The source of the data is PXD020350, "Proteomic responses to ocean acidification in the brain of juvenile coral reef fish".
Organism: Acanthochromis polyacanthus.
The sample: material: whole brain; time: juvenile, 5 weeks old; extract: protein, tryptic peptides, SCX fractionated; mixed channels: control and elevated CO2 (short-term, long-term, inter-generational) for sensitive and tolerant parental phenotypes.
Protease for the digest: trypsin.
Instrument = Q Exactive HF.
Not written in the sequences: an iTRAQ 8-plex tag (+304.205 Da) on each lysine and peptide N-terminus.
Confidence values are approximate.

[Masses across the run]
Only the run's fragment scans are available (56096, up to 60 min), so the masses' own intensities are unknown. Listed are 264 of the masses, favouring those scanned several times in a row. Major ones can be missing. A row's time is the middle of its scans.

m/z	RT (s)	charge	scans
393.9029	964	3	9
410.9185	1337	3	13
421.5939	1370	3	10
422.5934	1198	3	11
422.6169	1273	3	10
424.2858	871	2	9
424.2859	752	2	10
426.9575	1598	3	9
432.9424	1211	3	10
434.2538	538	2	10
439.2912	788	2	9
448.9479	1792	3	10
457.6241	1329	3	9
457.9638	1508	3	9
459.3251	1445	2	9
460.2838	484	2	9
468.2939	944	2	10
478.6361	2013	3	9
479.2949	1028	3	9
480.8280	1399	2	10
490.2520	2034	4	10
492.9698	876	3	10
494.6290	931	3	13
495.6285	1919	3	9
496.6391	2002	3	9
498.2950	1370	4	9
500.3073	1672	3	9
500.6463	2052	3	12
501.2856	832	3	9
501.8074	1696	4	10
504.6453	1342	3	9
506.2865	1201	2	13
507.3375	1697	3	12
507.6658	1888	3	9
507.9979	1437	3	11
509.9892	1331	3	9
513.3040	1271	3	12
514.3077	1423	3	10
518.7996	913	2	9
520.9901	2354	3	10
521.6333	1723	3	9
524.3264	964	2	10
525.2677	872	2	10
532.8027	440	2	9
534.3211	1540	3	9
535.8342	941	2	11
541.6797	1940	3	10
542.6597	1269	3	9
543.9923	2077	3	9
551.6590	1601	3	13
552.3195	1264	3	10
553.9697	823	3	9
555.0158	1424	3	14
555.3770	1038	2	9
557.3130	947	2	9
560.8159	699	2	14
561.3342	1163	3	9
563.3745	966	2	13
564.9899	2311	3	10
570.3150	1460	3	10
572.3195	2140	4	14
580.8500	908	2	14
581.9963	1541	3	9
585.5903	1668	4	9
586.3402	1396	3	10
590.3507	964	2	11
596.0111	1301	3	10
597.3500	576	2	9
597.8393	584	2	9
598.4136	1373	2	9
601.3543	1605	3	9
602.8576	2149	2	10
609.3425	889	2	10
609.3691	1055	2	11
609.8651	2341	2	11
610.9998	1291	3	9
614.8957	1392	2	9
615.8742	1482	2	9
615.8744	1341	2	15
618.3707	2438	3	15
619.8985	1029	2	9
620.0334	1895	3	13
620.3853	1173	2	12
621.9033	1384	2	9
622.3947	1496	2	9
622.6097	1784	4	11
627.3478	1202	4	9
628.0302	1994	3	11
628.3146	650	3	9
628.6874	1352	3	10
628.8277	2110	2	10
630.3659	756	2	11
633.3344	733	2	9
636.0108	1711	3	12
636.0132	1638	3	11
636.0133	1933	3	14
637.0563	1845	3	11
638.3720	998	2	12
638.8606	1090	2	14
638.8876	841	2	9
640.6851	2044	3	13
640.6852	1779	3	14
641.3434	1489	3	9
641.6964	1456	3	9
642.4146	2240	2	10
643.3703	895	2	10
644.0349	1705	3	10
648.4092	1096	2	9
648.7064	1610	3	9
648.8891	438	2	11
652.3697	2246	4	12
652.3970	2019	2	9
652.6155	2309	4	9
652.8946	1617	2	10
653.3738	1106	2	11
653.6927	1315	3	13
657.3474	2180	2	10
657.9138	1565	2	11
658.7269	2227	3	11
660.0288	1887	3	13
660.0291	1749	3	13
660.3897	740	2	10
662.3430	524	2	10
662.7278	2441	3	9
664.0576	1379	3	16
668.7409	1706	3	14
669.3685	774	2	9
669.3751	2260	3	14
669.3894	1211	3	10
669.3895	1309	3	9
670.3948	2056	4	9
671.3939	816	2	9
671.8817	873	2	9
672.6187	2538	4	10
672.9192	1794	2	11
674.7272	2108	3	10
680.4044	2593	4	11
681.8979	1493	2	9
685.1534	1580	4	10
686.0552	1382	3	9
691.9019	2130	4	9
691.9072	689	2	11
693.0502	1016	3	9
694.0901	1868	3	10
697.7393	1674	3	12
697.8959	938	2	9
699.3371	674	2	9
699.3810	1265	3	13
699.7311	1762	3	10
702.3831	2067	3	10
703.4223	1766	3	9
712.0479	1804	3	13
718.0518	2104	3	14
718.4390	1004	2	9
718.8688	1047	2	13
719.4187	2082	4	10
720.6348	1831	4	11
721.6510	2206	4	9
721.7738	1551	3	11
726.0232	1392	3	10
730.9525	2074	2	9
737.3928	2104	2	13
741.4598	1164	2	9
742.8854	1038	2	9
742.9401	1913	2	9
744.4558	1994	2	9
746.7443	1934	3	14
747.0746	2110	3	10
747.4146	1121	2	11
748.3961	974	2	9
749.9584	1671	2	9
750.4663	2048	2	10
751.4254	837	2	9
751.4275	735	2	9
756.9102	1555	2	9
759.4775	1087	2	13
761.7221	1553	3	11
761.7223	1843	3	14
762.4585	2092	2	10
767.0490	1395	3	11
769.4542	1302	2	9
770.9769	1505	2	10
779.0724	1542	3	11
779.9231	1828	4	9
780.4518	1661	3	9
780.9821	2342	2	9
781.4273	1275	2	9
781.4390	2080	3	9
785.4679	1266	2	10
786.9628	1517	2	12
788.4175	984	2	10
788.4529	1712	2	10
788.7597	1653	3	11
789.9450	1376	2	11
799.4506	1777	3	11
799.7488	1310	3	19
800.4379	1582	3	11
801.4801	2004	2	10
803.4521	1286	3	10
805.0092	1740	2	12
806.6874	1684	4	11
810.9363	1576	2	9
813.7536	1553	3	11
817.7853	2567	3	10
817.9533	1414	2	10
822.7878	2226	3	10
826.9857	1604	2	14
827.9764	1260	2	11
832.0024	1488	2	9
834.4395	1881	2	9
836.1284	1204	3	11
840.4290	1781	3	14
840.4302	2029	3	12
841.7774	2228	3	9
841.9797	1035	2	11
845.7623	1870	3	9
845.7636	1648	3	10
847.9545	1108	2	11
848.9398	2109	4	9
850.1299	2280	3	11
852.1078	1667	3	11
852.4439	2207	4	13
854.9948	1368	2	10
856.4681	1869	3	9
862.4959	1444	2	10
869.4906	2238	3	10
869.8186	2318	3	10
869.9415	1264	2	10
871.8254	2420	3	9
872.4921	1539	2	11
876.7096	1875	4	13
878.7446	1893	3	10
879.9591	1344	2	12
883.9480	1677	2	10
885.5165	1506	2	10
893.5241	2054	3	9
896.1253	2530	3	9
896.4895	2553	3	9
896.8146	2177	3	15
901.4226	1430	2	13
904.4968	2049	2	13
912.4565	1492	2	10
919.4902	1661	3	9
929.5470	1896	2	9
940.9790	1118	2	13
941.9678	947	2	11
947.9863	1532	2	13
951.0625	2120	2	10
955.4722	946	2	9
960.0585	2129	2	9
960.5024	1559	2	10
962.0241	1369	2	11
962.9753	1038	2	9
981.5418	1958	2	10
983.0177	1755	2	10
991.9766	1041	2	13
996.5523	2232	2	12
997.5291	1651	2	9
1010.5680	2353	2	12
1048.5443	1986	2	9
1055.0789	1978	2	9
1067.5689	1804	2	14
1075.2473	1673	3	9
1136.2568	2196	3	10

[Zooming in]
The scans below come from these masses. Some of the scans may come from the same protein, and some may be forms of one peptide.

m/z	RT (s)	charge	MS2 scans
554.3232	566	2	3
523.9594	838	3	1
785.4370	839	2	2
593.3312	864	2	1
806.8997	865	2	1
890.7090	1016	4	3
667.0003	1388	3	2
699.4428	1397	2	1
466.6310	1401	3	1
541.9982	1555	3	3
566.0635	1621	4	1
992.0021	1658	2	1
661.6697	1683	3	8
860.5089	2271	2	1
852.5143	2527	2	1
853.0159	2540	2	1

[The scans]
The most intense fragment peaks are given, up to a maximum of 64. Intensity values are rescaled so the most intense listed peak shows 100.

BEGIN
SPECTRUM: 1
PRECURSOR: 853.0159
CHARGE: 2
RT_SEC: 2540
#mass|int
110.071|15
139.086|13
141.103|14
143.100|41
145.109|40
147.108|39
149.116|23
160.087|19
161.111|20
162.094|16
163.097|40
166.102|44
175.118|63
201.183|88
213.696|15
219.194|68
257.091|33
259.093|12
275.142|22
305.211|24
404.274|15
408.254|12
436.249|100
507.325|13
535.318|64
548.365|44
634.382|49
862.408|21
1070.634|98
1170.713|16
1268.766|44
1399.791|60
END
Fragment annotation: y1 +R = 175.118 | y10 = 1070.634 | y12 +VV = 1268.766 | b1 +M = 436.249 | b2 +V = 535.318 | b3 +V = 634.382 | a1 = 408.254 | a2 = 507.325 | tag ion = 305.211
Putative peptide: MVVPVAALFSPLR with an M+1 precursor, probability 65%
Protein: Protein transport protein SEC23 (A0A3Q1GI46), if the peptide is right

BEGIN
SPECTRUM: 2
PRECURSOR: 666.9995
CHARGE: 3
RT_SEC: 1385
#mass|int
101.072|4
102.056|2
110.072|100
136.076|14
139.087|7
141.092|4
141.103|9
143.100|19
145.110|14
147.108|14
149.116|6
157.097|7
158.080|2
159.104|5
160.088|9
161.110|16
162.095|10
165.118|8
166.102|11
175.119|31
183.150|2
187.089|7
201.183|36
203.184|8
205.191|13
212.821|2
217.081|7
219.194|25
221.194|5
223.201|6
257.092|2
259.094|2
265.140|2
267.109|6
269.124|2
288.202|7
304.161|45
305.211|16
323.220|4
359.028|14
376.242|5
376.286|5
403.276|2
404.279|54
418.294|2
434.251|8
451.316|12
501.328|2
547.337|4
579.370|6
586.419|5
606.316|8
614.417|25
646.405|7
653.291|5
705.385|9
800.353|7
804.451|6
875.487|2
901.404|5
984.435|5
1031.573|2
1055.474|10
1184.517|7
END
Fragment annotation: y1 +R = 175.119 | y2 +E = 304.161 | y5 +AYD = 653.291 | y6 +F = 800.353 | y7 +T = 901.404 | b1 +V = 404.279 | b2 +P = 501.328 | b3 +L = 614.417 | b4++ +H = 376.242 | y8-CH4SO = 984.435 | y9-CH4SO = 1055.474 | y10-CH4SO = 1184.517 | a1 = 376.286 | a3 = 586.419 | int(HE) = 267.109 | imm E = 102.056 | imm H = 110.072 | imm Y = 136.076 | tag ion = 305.211
Putative peptide: VPLHEAM(ox)TFAYDER, probability 99%
Protein: Uridine diphosphate glucose pyrophosphatase NUDT14 (A0A3Q1EIV4)

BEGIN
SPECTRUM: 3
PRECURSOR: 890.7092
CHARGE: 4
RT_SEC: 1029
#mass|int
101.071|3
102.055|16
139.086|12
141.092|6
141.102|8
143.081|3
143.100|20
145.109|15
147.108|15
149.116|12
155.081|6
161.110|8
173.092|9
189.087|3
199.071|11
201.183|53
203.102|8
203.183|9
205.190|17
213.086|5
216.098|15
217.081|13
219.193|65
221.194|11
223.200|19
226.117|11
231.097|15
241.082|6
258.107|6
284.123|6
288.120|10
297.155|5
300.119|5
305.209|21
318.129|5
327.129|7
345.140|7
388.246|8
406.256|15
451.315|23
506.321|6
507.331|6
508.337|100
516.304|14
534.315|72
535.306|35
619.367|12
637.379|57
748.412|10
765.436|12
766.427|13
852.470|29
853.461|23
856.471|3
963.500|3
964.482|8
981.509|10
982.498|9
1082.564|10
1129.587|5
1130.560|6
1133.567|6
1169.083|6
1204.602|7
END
Fragment annotation: y1 +K = 451.315 | y2 +G = 508.337 | y3 +E = 637.379 | y4 +Q = 765.436 | y5 +S = 852.470 | y6 +E = 981.509 | y7 +T = 1082.564 | b1 +T = 406.256 | b2 +Q = 534.315 | b5 +PPQ = 856.471 | y3-H2O = 619.367 | y4-NH3 = 748.412 | y6-H2O = 963.500 | y6-NH3 = 964.482 | b2-H2O = 516.304 | a2 = 506.321 | int(GAS) = 216.098 | int(EGA) = 258.107 | int(ASE) = 288.120 | int(TES-H2O) = 300.119 | int(TES) = 318.129 | int(ESQ-H2O) = 327.129 | int(ESQ) = 345.140 | imm Q = 101.071 | imm E = 102.055 | tag ion = 305.209
Putative peptide: TQPPQSADKTEEGASEAAATESQEGK, probability 90%
Protein: Uridine diphosphate glucose pyrophosphatase NUDT14 (A0A3Q1EIV4)

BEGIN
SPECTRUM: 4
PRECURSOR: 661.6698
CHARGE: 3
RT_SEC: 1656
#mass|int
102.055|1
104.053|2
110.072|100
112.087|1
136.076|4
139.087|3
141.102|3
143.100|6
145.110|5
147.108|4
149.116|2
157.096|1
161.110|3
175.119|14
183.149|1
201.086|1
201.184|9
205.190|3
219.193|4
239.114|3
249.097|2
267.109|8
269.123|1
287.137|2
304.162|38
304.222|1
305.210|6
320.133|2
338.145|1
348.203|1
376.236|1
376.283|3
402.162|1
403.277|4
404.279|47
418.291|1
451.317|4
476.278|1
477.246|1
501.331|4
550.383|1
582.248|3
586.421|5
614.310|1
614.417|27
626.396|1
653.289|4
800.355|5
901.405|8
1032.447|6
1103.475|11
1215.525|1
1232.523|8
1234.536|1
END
Relative to scan 2, this peptide measures about 15.99 Da lighter. Recurring here: scan 2's b2, b3, b4++, y1, y2, y5, y6 and y7.
Fragment annotation: y1 +R = 175.119 | y2 +E = 304.162 | y4 +YD = 582.248 | y5 +A = 653.289 | y6 +F = 800.355 | y7 +T = 901.405 | y8 +M = 1032.447 | y9 +A = 1103.475 | y10 +E = 1232.523 | b1 +V = 404.279 | b2 +P = 501.331 | b3 +L = 614.417 | b4++ +H = 376.236 | b6++ +EA = 476.278 | y2-NH3 = 287.137 | y3-NH3 = 402.162 | a1 = 376.283 | a3 = 586.421 | int(EA) = 201.086 | int(HE-CO) = 239.114 | int(HE-H2O) = 249.097 | int(HE) = 267.109 | int(HEA-H2O) = 320.133 | int(HEA) = 338.145 | int(PLH) = 348.203 | int(PLHE) = 477.246 | imm E = 102.055 | imm M = 104.053 | imm H = 110.072 | imm R-NH3 = 112.087 | imm Y = 136.076 | tag ion = 305.210
Putative peptide: VPLHEAMTFAYDER, probability 99%
Protein: Uridine diphosphate glucose pyrophosphatase NUDT14 (A0A3Q1EIV4)

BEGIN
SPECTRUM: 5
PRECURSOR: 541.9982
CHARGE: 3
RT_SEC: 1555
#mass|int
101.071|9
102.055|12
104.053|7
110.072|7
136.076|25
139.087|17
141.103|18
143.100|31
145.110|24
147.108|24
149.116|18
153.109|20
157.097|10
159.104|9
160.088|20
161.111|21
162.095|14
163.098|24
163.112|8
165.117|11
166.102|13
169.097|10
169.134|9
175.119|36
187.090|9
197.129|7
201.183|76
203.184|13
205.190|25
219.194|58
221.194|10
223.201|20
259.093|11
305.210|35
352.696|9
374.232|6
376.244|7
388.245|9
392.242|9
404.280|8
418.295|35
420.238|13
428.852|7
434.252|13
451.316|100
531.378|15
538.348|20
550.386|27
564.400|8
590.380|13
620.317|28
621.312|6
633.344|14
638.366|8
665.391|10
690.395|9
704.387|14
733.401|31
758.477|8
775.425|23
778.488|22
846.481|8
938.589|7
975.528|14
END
Fragment annotation: y1 +K = 451.316 | y2 +V = 550.386 | y4 +EV = 778.488 | b1 +E = 434.252 | b3 +GE = 620.317 | b4 +L = 733.401 | b5 +I = 846.481 | b6 +E = 975.528 | imm E = 102.055 | tag ion = 305.210
Putative peptide: EGELIEVVK, probability 99%
Protein: Uridine diphosphate glucose pyrophosphatase NUDT14 (A0A3Q1EIV4)

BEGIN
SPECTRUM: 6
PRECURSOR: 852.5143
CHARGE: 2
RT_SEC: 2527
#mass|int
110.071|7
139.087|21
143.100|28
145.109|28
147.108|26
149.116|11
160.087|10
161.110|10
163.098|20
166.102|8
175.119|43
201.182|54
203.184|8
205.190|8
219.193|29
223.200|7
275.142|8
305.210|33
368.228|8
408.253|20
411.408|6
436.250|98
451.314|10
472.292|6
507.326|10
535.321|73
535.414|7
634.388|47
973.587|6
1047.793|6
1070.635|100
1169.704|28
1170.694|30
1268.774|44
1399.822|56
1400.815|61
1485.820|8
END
Fragment annotation: y1 +R = 175.119 | y4 +SPL = 472.292 | y9 = 973.587 | y10 +P = 1070.635 | y11 +V = 1169.704 | y12 +V = 1268.774 | b1 +M = 436.250 | b2 +V = 535.321 | b3 +V = 634.388 | y3-NH3 = 368.228 | a1 = 408.253 | a2 = 507.326 | tag ion = 305.210
Putative peptide: MVVPVAALFSPLR, probability 99%
Protein: Protein transport protein SEC23 (A0A3Q1GI46)

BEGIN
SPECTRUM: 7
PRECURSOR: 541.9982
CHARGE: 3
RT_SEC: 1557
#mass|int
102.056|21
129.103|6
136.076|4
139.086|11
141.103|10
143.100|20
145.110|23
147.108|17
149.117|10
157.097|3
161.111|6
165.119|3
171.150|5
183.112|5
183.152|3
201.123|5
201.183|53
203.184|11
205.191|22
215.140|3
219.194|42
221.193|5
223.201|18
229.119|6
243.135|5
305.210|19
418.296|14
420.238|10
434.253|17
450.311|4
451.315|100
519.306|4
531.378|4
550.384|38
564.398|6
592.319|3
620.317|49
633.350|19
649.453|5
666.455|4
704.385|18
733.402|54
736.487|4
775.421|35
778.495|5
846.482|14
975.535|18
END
The same precursor as scan 5 and at about the same time. Recurring here: scan 5's b1, b3, b4, b5, b6, y1, y2 and y4.
Fragment annotation: y1 +K = 451.315 | y2 +V = 550.384 | y3 +V = 649.453 | y4 +E = 778.495 | b1 +E = 434.253 | b3 +GE = 620.317 | b4 +L = 733.402 | b5 +I = 846.482 | b6 +E = 975.535 | a3 = 592.319 | imm E = 102.056 | tag ion = 305.210
Putative peptide: EGELIEVVK, probability 99%
Protein: Uridine diphosphate glucose pyrophosphatase NUDT14 (A0A3Q1EIV4)

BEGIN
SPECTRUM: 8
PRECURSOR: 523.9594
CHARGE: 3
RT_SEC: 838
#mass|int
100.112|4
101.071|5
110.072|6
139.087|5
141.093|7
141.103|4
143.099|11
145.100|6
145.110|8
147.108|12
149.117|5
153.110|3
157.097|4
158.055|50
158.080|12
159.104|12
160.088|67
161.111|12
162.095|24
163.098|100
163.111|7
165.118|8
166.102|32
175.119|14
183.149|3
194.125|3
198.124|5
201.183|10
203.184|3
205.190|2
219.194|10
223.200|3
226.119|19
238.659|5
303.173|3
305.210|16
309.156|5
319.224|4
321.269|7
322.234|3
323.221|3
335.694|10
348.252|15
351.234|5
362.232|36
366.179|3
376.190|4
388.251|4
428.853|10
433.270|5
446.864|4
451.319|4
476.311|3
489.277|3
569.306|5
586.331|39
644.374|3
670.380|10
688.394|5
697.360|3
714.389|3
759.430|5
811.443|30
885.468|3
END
Fragment annotation: y1 +R = 175.119 | y3 +SN = 376.190 | y4 +L = 489.277 | y5 +P = 586.331 | y6 +Q = 714.389 | y7 +P = 811.443 | b1 +G = 362.232 | b4 +PQT = 688.394 | b5 +A = 759.430 | y5-NH3 = 569.306 | y6-NH3 = 697.360 | b4-H2O = 670.380 | imm Q = 101.071 | tag ion = 305.210
Putative peptide: GPQTAPQPLSNR, probability 99%
Protein: Protein transport protein SEC23 (A0A3Q1GI46)

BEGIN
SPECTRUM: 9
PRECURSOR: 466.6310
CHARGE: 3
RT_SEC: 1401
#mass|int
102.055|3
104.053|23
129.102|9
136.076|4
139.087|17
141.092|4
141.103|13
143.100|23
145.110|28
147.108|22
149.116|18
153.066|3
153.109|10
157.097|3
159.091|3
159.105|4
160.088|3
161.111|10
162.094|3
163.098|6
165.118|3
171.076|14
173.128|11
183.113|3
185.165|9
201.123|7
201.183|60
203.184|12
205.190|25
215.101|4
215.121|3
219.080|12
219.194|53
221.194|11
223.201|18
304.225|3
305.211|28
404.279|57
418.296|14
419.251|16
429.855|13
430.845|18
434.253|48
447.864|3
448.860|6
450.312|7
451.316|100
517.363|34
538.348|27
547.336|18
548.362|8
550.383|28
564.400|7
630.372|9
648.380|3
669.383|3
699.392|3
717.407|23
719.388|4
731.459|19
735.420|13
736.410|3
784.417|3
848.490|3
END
Fragment annotation: y1 +K = 451.316 | y2 +V = 550.383 | b1 +E = 434.253 | b2 +L = 547.336 | b3 +T = 648.380 | b4 +S = 735.420 | b3-H2O = 630.372 | b4-H2O = 717.407 | imm E = 102.055 | tag ion = 305.211
Putative peptide: ELTSLVK, probability 99%
Protein: Histone deacetylase complex subunit SAP18 (A0A3Q1G1N6)

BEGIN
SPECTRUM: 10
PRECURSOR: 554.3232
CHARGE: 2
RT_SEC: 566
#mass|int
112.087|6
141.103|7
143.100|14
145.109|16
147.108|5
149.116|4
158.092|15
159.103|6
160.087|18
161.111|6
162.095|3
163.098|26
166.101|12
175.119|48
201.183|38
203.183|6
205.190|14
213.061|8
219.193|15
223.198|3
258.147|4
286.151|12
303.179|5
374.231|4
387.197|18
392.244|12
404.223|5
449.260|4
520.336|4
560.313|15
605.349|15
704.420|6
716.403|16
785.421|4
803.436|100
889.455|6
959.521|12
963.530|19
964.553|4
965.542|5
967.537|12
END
Fragment annotation: y1 +R = 175.119 | y3 +GA = 303.179 | y4 +T = 404.223 | y6 +GV = 560.313 | y8 +GV = 716.403 | b1 +S = 392.244 | b2 +G = 449.260 | b4 +VG = 605.349 | b5 +V = 704.420 | y1-NH3 = 158.092 | y3-NH3 = 286.151 | y4-NH3 = 387.197 | a3 = 520.336 | imm R-NH3 = 112.087
Putative peptide: SGVGVTGAR, probability 99%
Protein: Uridine diphosphate glucose pyrophosphatase NUDT14 (A0A3Q1EIV4)

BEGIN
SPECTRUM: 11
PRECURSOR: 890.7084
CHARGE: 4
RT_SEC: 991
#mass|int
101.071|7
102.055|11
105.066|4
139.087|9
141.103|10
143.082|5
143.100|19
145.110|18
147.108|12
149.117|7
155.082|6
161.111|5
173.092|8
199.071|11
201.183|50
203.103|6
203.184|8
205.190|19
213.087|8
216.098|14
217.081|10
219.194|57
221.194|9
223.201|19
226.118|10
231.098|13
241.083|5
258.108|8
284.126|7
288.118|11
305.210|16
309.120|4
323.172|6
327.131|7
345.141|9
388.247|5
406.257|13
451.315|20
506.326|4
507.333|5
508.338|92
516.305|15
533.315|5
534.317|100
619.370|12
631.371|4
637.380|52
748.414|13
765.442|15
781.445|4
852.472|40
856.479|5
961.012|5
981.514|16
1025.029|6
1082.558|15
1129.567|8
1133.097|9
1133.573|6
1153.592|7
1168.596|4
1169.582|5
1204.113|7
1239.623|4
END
The same precursor as scan 3. Shared peaks include scan 3's b5, y1, y2, y3, y4, y5, y6 and y7.
Fragment annotation: y1 +K = 451.315 | y2 +G = 508.338 | y3 +E = 637.380 | y4 +Q = 765.442 | y5 +S = 852.472 | y6 +E = 981.514 | y7 +T = 1082.558 | y8 +A = 1153.592 | b1 +T = 406.257 | b2 +Q = 534.317 | b3 +P = 631.371 | b5 +PQ = 856.479 | b8 +SAD = 1129.567 | b9++ +K = 781.445 | b12++ +TEE = 961.012 | b14++ +GA = 1025.029 | b17++ +SEA = 1168.596 | b18++ +A = 1204.113 | b19++ +A = 1239.623 | y3-H2O = 619.370 | y4-NH3 = 748.414 | b2-H2O = 516.305 | a2 = 506.326 | int(AA) = 143.082 | int(AT-H2O) = 155.082 | int(AT) = 173.092 | int(SE-H2O) = 199.071 | int(TE-CO) = 203.103 | int(TE-H2O) = 213.087 | int(QS) = 216.098 | int(SE) = 217.081 | int(QP) = 226.118 | int(TE) = 231.098 | int(QE) = 258.108 | int(ASE) = 288.118 | int(QPP) = 323.172 | int(ESQ-H2O) = 327.131 | int(ESQ) = 345.141 | imm Q = 101.071 | imm E = 102.055 | tag ion = 305.210
Putative peptide: TQPPQSADKTEEGASEAAATESQEGK, probability 99%
Protein: Uridine diphosphate glucose pyrophosphatase NUDT14 (A0A3Q1EIV4)

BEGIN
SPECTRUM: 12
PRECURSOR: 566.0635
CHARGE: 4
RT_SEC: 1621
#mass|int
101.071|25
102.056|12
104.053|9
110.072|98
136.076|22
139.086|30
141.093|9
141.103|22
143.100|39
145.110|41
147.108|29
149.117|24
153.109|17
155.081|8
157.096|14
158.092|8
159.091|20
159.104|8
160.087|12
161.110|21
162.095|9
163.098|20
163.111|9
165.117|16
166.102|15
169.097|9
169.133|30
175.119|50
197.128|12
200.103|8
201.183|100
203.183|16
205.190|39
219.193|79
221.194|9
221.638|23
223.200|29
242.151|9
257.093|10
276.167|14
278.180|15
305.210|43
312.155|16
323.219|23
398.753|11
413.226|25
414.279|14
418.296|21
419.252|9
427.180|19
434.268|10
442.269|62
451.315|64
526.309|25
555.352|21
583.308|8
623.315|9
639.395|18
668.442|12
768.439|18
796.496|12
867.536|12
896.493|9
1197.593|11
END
Fragment annotation: y1 +R = 175.119 | y2 +T = 276.167 | y3 +H = 413.226 | y4 +L = 526.309 | y5 +L = 639.395 | y6 +E = 768.439 | y7 +Q = 896.493 | y10 +DDA = 1197.593 | b1 +H = 442.269 | b1++ = 221.638 | b2 +L = 555.352 | b2++ = 278.180 | b3 +L = 668.442 | b4 +Q = 796.496 | b4++ = 398.753 | b5 +A = 867.536 | b5++ = 434.268 | y1-NH3 = 158.092 | a1 = 414.279 | int(PVD) = 312.155 | int(PVDD) = 427.180 | imm Q = 101.071 | imm E = 102.056 | imm H = 110.072 | tag ion = 305.210
Putative peptide: HLLQAPVDDAQELLHTR with an M+1 precursor, probability 99%
Protein: Protein transport protein SEC23 (A0A3Q1GI46)

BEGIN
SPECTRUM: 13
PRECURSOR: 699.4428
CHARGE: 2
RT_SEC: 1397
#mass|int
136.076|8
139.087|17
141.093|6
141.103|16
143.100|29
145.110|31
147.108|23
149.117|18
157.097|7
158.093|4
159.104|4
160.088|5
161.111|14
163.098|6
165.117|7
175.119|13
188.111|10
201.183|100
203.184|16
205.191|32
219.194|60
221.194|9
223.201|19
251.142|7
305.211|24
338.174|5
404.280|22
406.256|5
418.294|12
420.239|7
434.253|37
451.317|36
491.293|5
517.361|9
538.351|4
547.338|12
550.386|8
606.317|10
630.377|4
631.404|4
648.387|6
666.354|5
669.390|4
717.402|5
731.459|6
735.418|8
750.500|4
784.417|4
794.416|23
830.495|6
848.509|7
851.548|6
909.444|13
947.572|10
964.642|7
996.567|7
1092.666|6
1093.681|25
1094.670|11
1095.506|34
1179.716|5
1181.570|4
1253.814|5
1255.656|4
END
The same neutral mass as scan 9, in a different charge state and at about the same time. The peaks in common include that scan's b1, b2, b3, b4, y1 and y2.
Fragment annotation: y1 +K = 451.317 | y2 +V = 550.386 | y4 +SL = 750.500 | y5 +T = 851.548 | y6 +L = 964.642 | b1 +E = 434.253 | b2 +L = 547.338 | b3 +T = 648.387 | b4 +S = 735.418 | b5 +L = 848.509 | b6 +V = 947.572 | b3-H2O = 630.377 | b4-H2O = 717.402 | b5-H2O = 830.495 | a1 = 406.256 | tag ion = 305.211
Putative peptide: ELTSLVK, probability 99%
Protein: Histone deacetylase complex subunit SAP18 (A0A3Q1G1N6)

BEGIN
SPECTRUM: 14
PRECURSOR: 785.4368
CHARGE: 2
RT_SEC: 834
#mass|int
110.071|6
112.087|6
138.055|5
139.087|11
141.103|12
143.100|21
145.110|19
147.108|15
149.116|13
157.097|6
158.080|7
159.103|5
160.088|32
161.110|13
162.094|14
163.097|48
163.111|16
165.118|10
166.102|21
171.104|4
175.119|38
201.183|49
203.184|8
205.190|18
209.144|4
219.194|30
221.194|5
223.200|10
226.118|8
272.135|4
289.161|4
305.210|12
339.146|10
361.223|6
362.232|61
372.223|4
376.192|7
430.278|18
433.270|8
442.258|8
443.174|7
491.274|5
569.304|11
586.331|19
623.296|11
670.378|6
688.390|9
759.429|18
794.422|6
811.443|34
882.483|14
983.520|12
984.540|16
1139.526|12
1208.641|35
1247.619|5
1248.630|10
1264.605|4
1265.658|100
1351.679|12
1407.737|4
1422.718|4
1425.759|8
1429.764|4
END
Same neutral mass as scan 8, at another charge and at about the same time. The peaks in common include that scan's b1, b4, b5, y1, y3, y5 and y7.
Fragment annotation: y1 +R = 175.119 | y2 +N = 289.161 | y3 +S = 376.192 | y5 +PL = 586.331 | y7 +PQ = 811.443 | y8 +A = 882.483 | y9 +T = 983.520 | y11 +PQ = 1208.641 | b1 +G = 362.232 | b4 +PQT = 688.390 | b5 +A = 759.429 | b7 +PQ = 984.540 | y2-NH3 = 272.135 | y5-NH3 = 569.304 | y7-NH3 = 794.422 | b4-H2O = 670.378 | imm R-NH3 = 112.087 | tag ion = 305.210
Putative peptide: GPQTAPQPLSNR, probability 99%
Protein: Protein transport protein SEC23 (A0A3Q1GI46)

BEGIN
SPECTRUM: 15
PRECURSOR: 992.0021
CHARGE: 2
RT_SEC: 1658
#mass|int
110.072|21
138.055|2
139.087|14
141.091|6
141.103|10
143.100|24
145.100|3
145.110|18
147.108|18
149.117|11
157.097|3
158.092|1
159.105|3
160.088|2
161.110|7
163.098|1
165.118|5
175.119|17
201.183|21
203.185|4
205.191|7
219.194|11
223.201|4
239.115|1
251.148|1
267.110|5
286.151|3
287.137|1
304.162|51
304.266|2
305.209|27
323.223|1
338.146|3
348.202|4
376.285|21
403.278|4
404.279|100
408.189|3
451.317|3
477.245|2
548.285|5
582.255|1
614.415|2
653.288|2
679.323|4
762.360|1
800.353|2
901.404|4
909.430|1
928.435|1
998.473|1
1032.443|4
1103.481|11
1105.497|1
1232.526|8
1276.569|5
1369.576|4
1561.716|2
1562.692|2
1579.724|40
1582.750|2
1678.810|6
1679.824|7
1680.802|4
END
The same neutral mass as scan 4, at another charge and at about the same time. The peaks in common include that scan's y2, y4, y5, y6, y7, y8, y9 and y10.
Fragment annotation: y1 +R = 175.119 | y2 +E = 304.162 | y4 +YD = 582.255 | y5 +A = 653.288 | y6 +F = 800.353 | y7 +T = 901.404 | y8 +M = 1032.443 | y9 +A = 1103.481 | y10 +E = 1232.526 | y11 +H = 1369.576 | y13 +PL = 1579.724 | b1 +V = 404.279 | b3 +PL = 614.415 | b12 = 1679.824 | y1-NH3 = 158.092 | y2-H2O = 286.151 | y2-NH3 = 287.137 | y13-H2O = 1561.716 | y13-NH3 = 1562.692 | a1 = 376.285 | int(HE-CO) = 239.115 | int(LH) = 251.148 | int(HE) = 267.110 | int(HEA) = 338.146 | int(PLH) = 348.202 | int(PLHE) = 477.245 | int(PLHEA) = 548.285 | int(PLHEAM) = 679.323 | imm H = 110.072
Putative peptide: VPLHEAMTFAYDER, probability 99%
Protein: Uridine diphosphate glucose pyrophosphatase NUDT14 (A0A3Q1EIV4)

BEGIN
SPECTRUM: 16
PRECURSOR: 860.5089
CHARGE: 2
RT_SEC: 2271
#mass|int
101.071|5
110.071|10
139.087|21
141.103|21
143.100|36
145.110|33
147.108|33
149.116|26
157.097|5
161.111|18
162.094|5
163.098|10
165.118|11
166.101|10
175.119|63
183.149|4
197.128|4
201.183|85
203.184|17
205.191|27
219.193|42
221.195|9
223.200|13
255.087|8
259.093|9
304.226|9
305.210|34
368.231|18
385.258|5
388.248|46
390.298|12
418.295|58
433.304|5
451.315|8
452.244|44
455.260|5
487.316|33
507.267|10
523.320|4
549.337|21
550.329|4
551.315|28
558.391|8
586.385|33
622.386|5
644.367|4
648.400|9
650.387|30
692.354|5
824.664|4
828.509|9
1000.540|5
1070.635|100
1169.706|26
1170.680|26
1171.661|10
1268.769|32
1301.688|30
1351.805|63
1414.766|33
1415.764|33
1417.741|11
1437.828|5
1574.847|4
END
Against scan 6, the neutral mass is about 15.99 Da heavier. Recurring here: scan 6's y1, y10, y11 and y12. Moved by the same mass: scan 6's b1 to 452.244, b2 to 551.315, b3 to 650.387.
Fragment annotation: y1 +R = 175.119 | y3 +PL = 385.258 | y10 = 1070.635 | y11 +V = 1169.706 | y12 +V = 1268.769 | b1 +M(ox) = 452.244 | b2 +V = 551.315 | b3 +V = 650.387 | y3-NH3 = 368.231 | y4-NH3 = 455.260 | b2-CH4SO = 487.316 | b3-CH4SO = 586.385 | b5-H2O = 828.509 | a2 = 523.320 | a3 = 622.386 | tag ion = 305.210
Putative peptide: M(ox)VVPVAALFSPLR, probability 90%
Protein: Protein transport protein SEC23 (A0A3Q1GI46)

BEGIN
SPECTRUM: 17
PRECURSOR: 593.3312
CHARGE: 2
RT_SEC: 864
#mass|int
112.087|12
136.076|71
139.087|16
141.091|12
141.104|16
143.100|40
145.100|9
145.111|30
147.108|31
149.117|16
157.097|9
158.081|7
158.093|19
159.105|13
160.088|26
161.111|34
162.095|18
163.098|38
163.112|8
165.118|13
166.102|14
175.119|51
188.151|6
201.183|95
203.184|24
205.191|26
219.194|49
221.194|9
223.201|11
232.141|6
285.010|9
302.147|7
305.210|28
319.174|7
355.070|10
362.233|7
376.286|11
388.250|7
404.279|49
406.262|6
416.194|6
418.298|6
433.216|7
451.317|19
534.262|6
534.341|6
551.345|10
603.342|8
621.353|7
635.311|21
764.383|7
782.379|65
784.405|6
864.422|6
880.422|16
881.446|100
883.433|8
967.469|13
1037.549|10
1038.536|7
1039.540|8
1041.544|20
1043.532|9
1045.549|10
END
Fragment annotation: y1 +R = 175.119 | y2 +G = 232.141 | y3 +S = 319.174 | y4 +N = 433.216 | y5 +T = 534.262 | y6 +T = 635.311 | y7 +F = 782.379 | b1 +V = 404.279 | b2 +F = 551.345 | y1-NH3 = 158.093 | y3-NH3 = 302.147 | y4-NH3 = 416.194 | a1 = 376.286 | imm R-NH3 = 112.087
Putative peptide: VFTTNSGR, probability 99%
Protein: Histone deacetylase complex subunit SAP18 (A0A3Q1G1N6)

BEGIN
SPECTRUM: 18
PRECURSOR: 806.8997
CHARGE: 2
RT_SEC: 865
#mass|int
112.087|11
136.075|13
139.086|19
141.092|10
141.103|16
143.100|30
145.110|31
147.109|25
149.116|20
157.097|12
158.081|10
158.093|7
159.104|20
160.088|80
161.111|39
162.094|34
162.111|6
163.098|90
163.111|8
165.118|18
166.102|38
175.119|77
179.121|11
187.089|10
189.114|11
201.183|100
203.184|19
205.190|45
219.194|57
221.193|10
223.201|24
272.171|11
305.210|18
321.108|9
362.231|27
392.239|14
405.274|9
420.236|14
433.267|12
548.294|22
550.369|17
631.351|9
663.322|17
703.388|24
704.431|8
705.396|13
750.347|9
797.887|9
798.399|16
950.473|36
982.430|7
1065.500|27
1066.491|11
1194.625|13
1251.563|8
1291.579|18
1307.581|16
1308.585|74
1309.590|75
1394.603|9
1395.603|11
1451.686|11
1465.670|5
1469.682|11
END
Fragment annotation: y1 +R = 175.119 | y5 = 631.351 | y8 +SMT = 950.473 | y9 +D = 1065.500 | y11 +AD = 1251.563 | b1 +G = 362.231 | b2 +A = 433.267 | b3 +D = 548.294 | b4 +D = 663.322 | b5 +S = 750.347 | b7 +MT = 982.430 | y1-NH3 = 158.093 | a2 = 405.274 | parent-H2O++ = 797.887 | parent-NH3++ = 798.399 | imm R-NH3 = 112.087 | tag ion = 305.210
Putative peptide: GADDSMTLQSQR, probability 99%
Protein: Histone deacetylase complex subunit SAP18 (A0A3Q1G1N6)

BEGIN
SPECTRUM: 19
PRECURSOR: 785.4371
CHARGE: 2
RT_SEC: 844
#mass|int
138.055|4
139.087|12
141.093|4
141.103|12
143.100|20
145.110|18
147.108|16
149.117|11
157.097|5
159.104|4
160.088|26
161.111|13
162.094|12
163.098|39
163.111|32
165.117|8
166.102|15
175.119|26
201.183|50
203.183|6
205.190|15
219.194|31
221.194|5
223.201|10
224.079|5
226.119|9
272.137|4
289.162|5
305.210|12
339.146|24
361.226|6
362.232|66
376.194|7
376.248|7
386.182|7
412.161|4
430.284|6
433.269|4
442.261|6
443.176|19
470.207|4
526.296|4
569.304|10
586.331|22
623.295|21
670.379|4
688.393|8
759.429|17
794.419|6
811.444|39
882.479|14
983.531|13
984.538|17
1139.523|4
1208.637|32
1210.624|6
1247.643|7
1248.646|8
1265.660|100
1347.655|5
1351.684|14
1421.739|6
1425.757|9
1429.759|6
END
The same precursor as scan 14 and at about the same time. Recurring here: scan 14's y1, y2, y3, y5, y7, y8, y9 and y11.
Fragment annotation: y1 +R = 175.119 | y2 +N = 289.162 | y3 +S = 376.194 | y5 +PL = 586.331 | y7 +PQ = 811.444 | y8 +A = 882.479 | y9 +T = 983.531 | y11 +PQ = 1208.637 | b1 +G = 362.232 | b4 +PQT = 688.393 | b5 +A = 759.429 | b7 +PQ = 984.538 | y2-NH3 = 272.137 | y5-NH3 = 569.304 | y7-NH3 = 794.419 | b4-H2O = 670.379 | tag ion = 305.210
Putative peptide: GPQTAPQPLSNR, probability 99%
Protein: Protein transport protein SEC23 (A0A3Q1GI46)

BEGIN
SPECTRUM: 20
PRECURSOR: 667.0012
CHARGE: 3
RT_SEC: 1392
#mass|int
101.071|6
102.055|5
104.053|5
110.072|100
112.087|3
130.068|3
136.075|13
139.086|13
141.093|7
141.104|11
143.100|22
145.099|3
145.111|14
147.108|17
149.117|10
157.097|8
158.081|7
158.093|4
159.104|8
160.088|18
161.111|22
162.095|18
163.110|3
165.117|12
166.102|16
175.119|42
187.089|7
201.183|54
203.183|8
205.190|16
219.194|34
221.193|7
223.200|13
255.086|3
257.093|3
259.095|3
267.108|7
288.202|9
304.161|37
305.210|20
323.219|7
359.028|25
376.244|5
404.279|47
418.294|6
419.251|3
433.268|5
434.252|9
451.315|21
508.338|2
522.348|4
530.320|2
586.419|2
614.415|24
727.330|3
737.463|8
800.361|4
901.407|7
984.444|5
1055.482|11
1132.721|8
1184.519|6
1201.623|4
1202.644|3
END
Same precursor as scan 2 and at about the same time. Shared peaks include scan 2's b1, b3, b4++, y1, y2, y6 and y7.
Fragment annotation: y1 +R = 175.119 | y2 +E = 304.161 | y6 = 800.361 | y7 +T = 901.407 | b1 +V = 404.279 | b3 +PL = 614.415 | b4++ +H = 376.244 | y1-NH3 = 158.093 | y8-CH4SO = 984.444 | y9-CH4SO = 1055.482 | y10-CH4SO = 1184.519 | a3 = 586.419 | imm E = 102.055 | imm M = 104.053 | imm H = 110.072 | imm R-NH3 = 112.087 | imm Y = 136.075
Putative peptide: VPLHEAM(ox)TFAYDER, probability 99%
Protein: Uridine diphosphate glucose pyrophosphatase NUDT14 (A0A3Q1EIV4)

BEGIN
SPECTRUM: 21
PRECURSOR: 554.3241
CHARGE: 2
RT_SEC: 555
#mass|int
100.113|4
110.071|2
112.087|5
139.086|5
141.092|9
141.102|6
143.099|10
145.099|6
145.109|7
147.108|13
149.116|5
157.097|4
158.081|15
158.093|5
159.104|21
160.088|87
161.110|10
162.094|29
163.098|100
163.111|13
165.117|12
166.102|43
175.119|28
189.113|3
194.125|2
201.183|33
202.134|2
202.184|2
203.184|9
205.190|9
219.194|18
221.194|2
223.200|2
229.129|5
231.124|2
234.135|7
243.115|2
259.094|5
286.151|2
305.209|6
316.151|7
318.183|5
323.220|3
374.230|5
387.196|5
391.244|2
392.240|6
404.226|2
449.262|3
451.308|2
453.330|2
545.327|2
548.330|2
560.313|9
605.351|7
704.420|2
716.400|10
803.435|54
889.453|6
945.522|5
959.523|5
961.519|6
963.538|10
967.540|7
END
The same precursor as scan 10 and at about the same time. The peaks in common include that scan's b1, b2, b4, b5, y1, y4, y6 and y8.
Fragment annotation: y1 +R = 175.119 | y4 +TGA = 404.226 | y6 +GV = 560.313 | y8 +GV = 716.400 | b1 +S = 392.240 | b2 +G = 449.262 | b3 +V = 548.330 | b4 +G = 605.351 | b5 +V = 704.420 | y1-NH3 = 158.093 | y2-NH3 = 229.129 | y3-NH3 = 286.151 | y4-NH3 = 387.196 | imm R-NH3 = 112.087 | tag ion = 305.209
Putative peptide: SGVGVTGAR, probability 90%
Protein: Uridine diphosphate glucose pyrophosphatase NUDT14 (A0A3Q1EIV4)

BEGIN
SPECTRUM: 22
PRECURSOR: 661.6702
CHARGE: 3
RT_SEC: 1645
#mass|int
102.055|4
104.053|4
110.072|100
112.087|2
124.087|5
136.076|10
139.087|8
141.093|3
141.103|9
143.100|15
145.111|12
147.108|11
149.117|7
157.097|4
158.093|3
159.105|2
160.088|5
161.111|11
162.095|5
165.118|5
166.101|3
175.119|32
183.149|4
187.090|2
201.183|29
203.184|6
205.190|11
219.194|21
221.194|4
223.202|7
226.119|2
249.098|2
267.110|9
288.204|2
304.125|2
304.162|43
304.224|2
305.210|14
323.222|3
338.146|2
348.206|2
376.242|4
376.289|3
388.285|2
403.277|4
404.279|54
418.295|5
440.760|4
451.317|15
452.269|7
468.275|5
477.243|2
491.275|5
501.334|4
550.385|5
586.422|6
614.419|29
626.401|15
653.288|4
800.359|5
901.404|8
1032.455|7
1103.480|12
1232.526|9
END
The same neutral mass as scan 15, in a different charge state and at about the same time. Recurring here: scan 15's y1, y2, y5, y6, y7, y8, y9 and y10.
Fragment annotation: y1 +R = 175.119 | y2 +E = 304.162 | y5 +AYD = 653.288 | y6 +F = 800.359 | y7 +T = 901.404 | y8 +M = 1032.455 | y9 +A = 1103.480 | y10 +E = 1232.526 | b1 +V = 404.279 | b2 +P = 501.334 | b3 +L = 614.419 | b4++ +H = 376.242 | b5++ +E = 440.760 | y1-NH3 = 158.093 | a1 = 376.289 | a3 = 586.422 | int(HE-H2O) = 249.098 | int(HE) = 267.110 | int(HEA) = 338.146 | int(PLH) = 348.206 | int(PLHE) = 477.243 | imm E = 102.055 | imm M = 104.053 | imm H = 110.072 | imm R-NH3 = 112.087 | imm Y = 136.076 | tag ion = 305.210
Putative peptide: VPLHEAMTFAYDER, probability 99%
Protein: Uridine diphosphate glucose pyrophosphatase NUDT14 (A0A3Q1EIV4)

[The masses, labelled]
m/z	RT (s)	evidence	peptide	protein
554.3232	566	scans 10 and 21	SGVGVTGAR	Uridine diphosphate glucose pyrophosphatase NUDT14 (A0A3Q1EIV4)
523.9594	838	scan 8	GPQTAPQPLSNR	Protein transport protein SEC23 (A0A3Q1GI46)
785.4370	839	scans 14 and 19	GPQTAPQPLSNR	Protein transport protein SEC23 (A0A3Q1GI46)
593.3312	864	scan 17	VFTTNSGR	Histone deacetylase complex subunit SAP18 (A0A3Q1G1N6)
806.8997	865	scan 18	GADDSMTLQSQR	Histone deacetylase complex subunit SAP18 (A0A3Q1G1N6)
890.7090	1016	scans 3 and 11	TQPPQSADKTEEGASEAAATESQEGK	Uridine diphosphate glucose pyrophosphatase NUDT14 (A0A3Q1EIV4)
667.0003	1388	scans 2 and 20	VPLHEAM(ox)TFAYDER	Uridine diphosphate glucose pyrophosphatase NUDT14 (A0A3Q1EIV4)
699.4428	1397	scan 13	ELTSLVK	Histone deacetylase complex subunit SAP18 (A0A3Q1G1N6)
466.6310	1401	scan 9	ELTSLVK	Histone deacetylase complex subunit SAP18 (A0A3Q1G1N6)
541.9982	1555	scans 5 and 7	EGELIEVVK	Uridine diphosphate glucose pyrophosphatase NUDT14 (A0A3Q1EIV4)
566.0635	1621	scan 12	HLLQAPVDDAQELLHTR with an M+1 precursor	Protein transport protein SEC23 (A0A3Q1GI46)
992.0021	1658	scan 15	VPLHEAMTFAYDER	Uridine diphosphate glucose pyrophosphatase NUDT14 (A0A3Q1EIV4)
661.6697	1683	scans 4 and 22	VPLHEAMTFAYDER	Uridine diphosphate glucose pyrophosphatase NUDT14 (A0A3Q1EIV4)
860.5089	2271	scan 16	M(ox)VVPVAALFSPLR	Protein transport protein SEC23 (A0A3Q1GI46)
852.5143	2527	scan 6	MVVPVAALFSPLR	Protein transport protein SEC23 (A0A3Q1GI46)
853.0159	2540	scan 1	MVVPVAALFSPLR with an M+1 precursor (uncertain)	Protein transport protein SEC23 (A0A3Q1GI46), if the peptide is right

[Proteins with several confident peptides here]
- Scans 2, 3, 4, 5, 7, 10, 11, 15, 20, 21 and 22: 4 peptides of Uridine diphosphate glucose pyrophosphatase NUDT14 (A0A3Q1EIV4). These scans cover residues 59-84, 147-155 and 178-200 of its 228 residues.
- Scans 6, 8, 12, 14, 16 and 19: 3 peptides of Protein transport protein SEC23 (A0A3Q1GI46). These scans cover residues 34-46, 187-198 and 653-669 of its 705 residues. Scan 1 may belong here too.
- Scans 9, 13, 17 and 18: 3 peptides of Histone deacetylase complex subunit SAP18 (A0A3Q1G1N6). These scans cover residues 32-39, 68-74 and 113-124 of its 151 residues.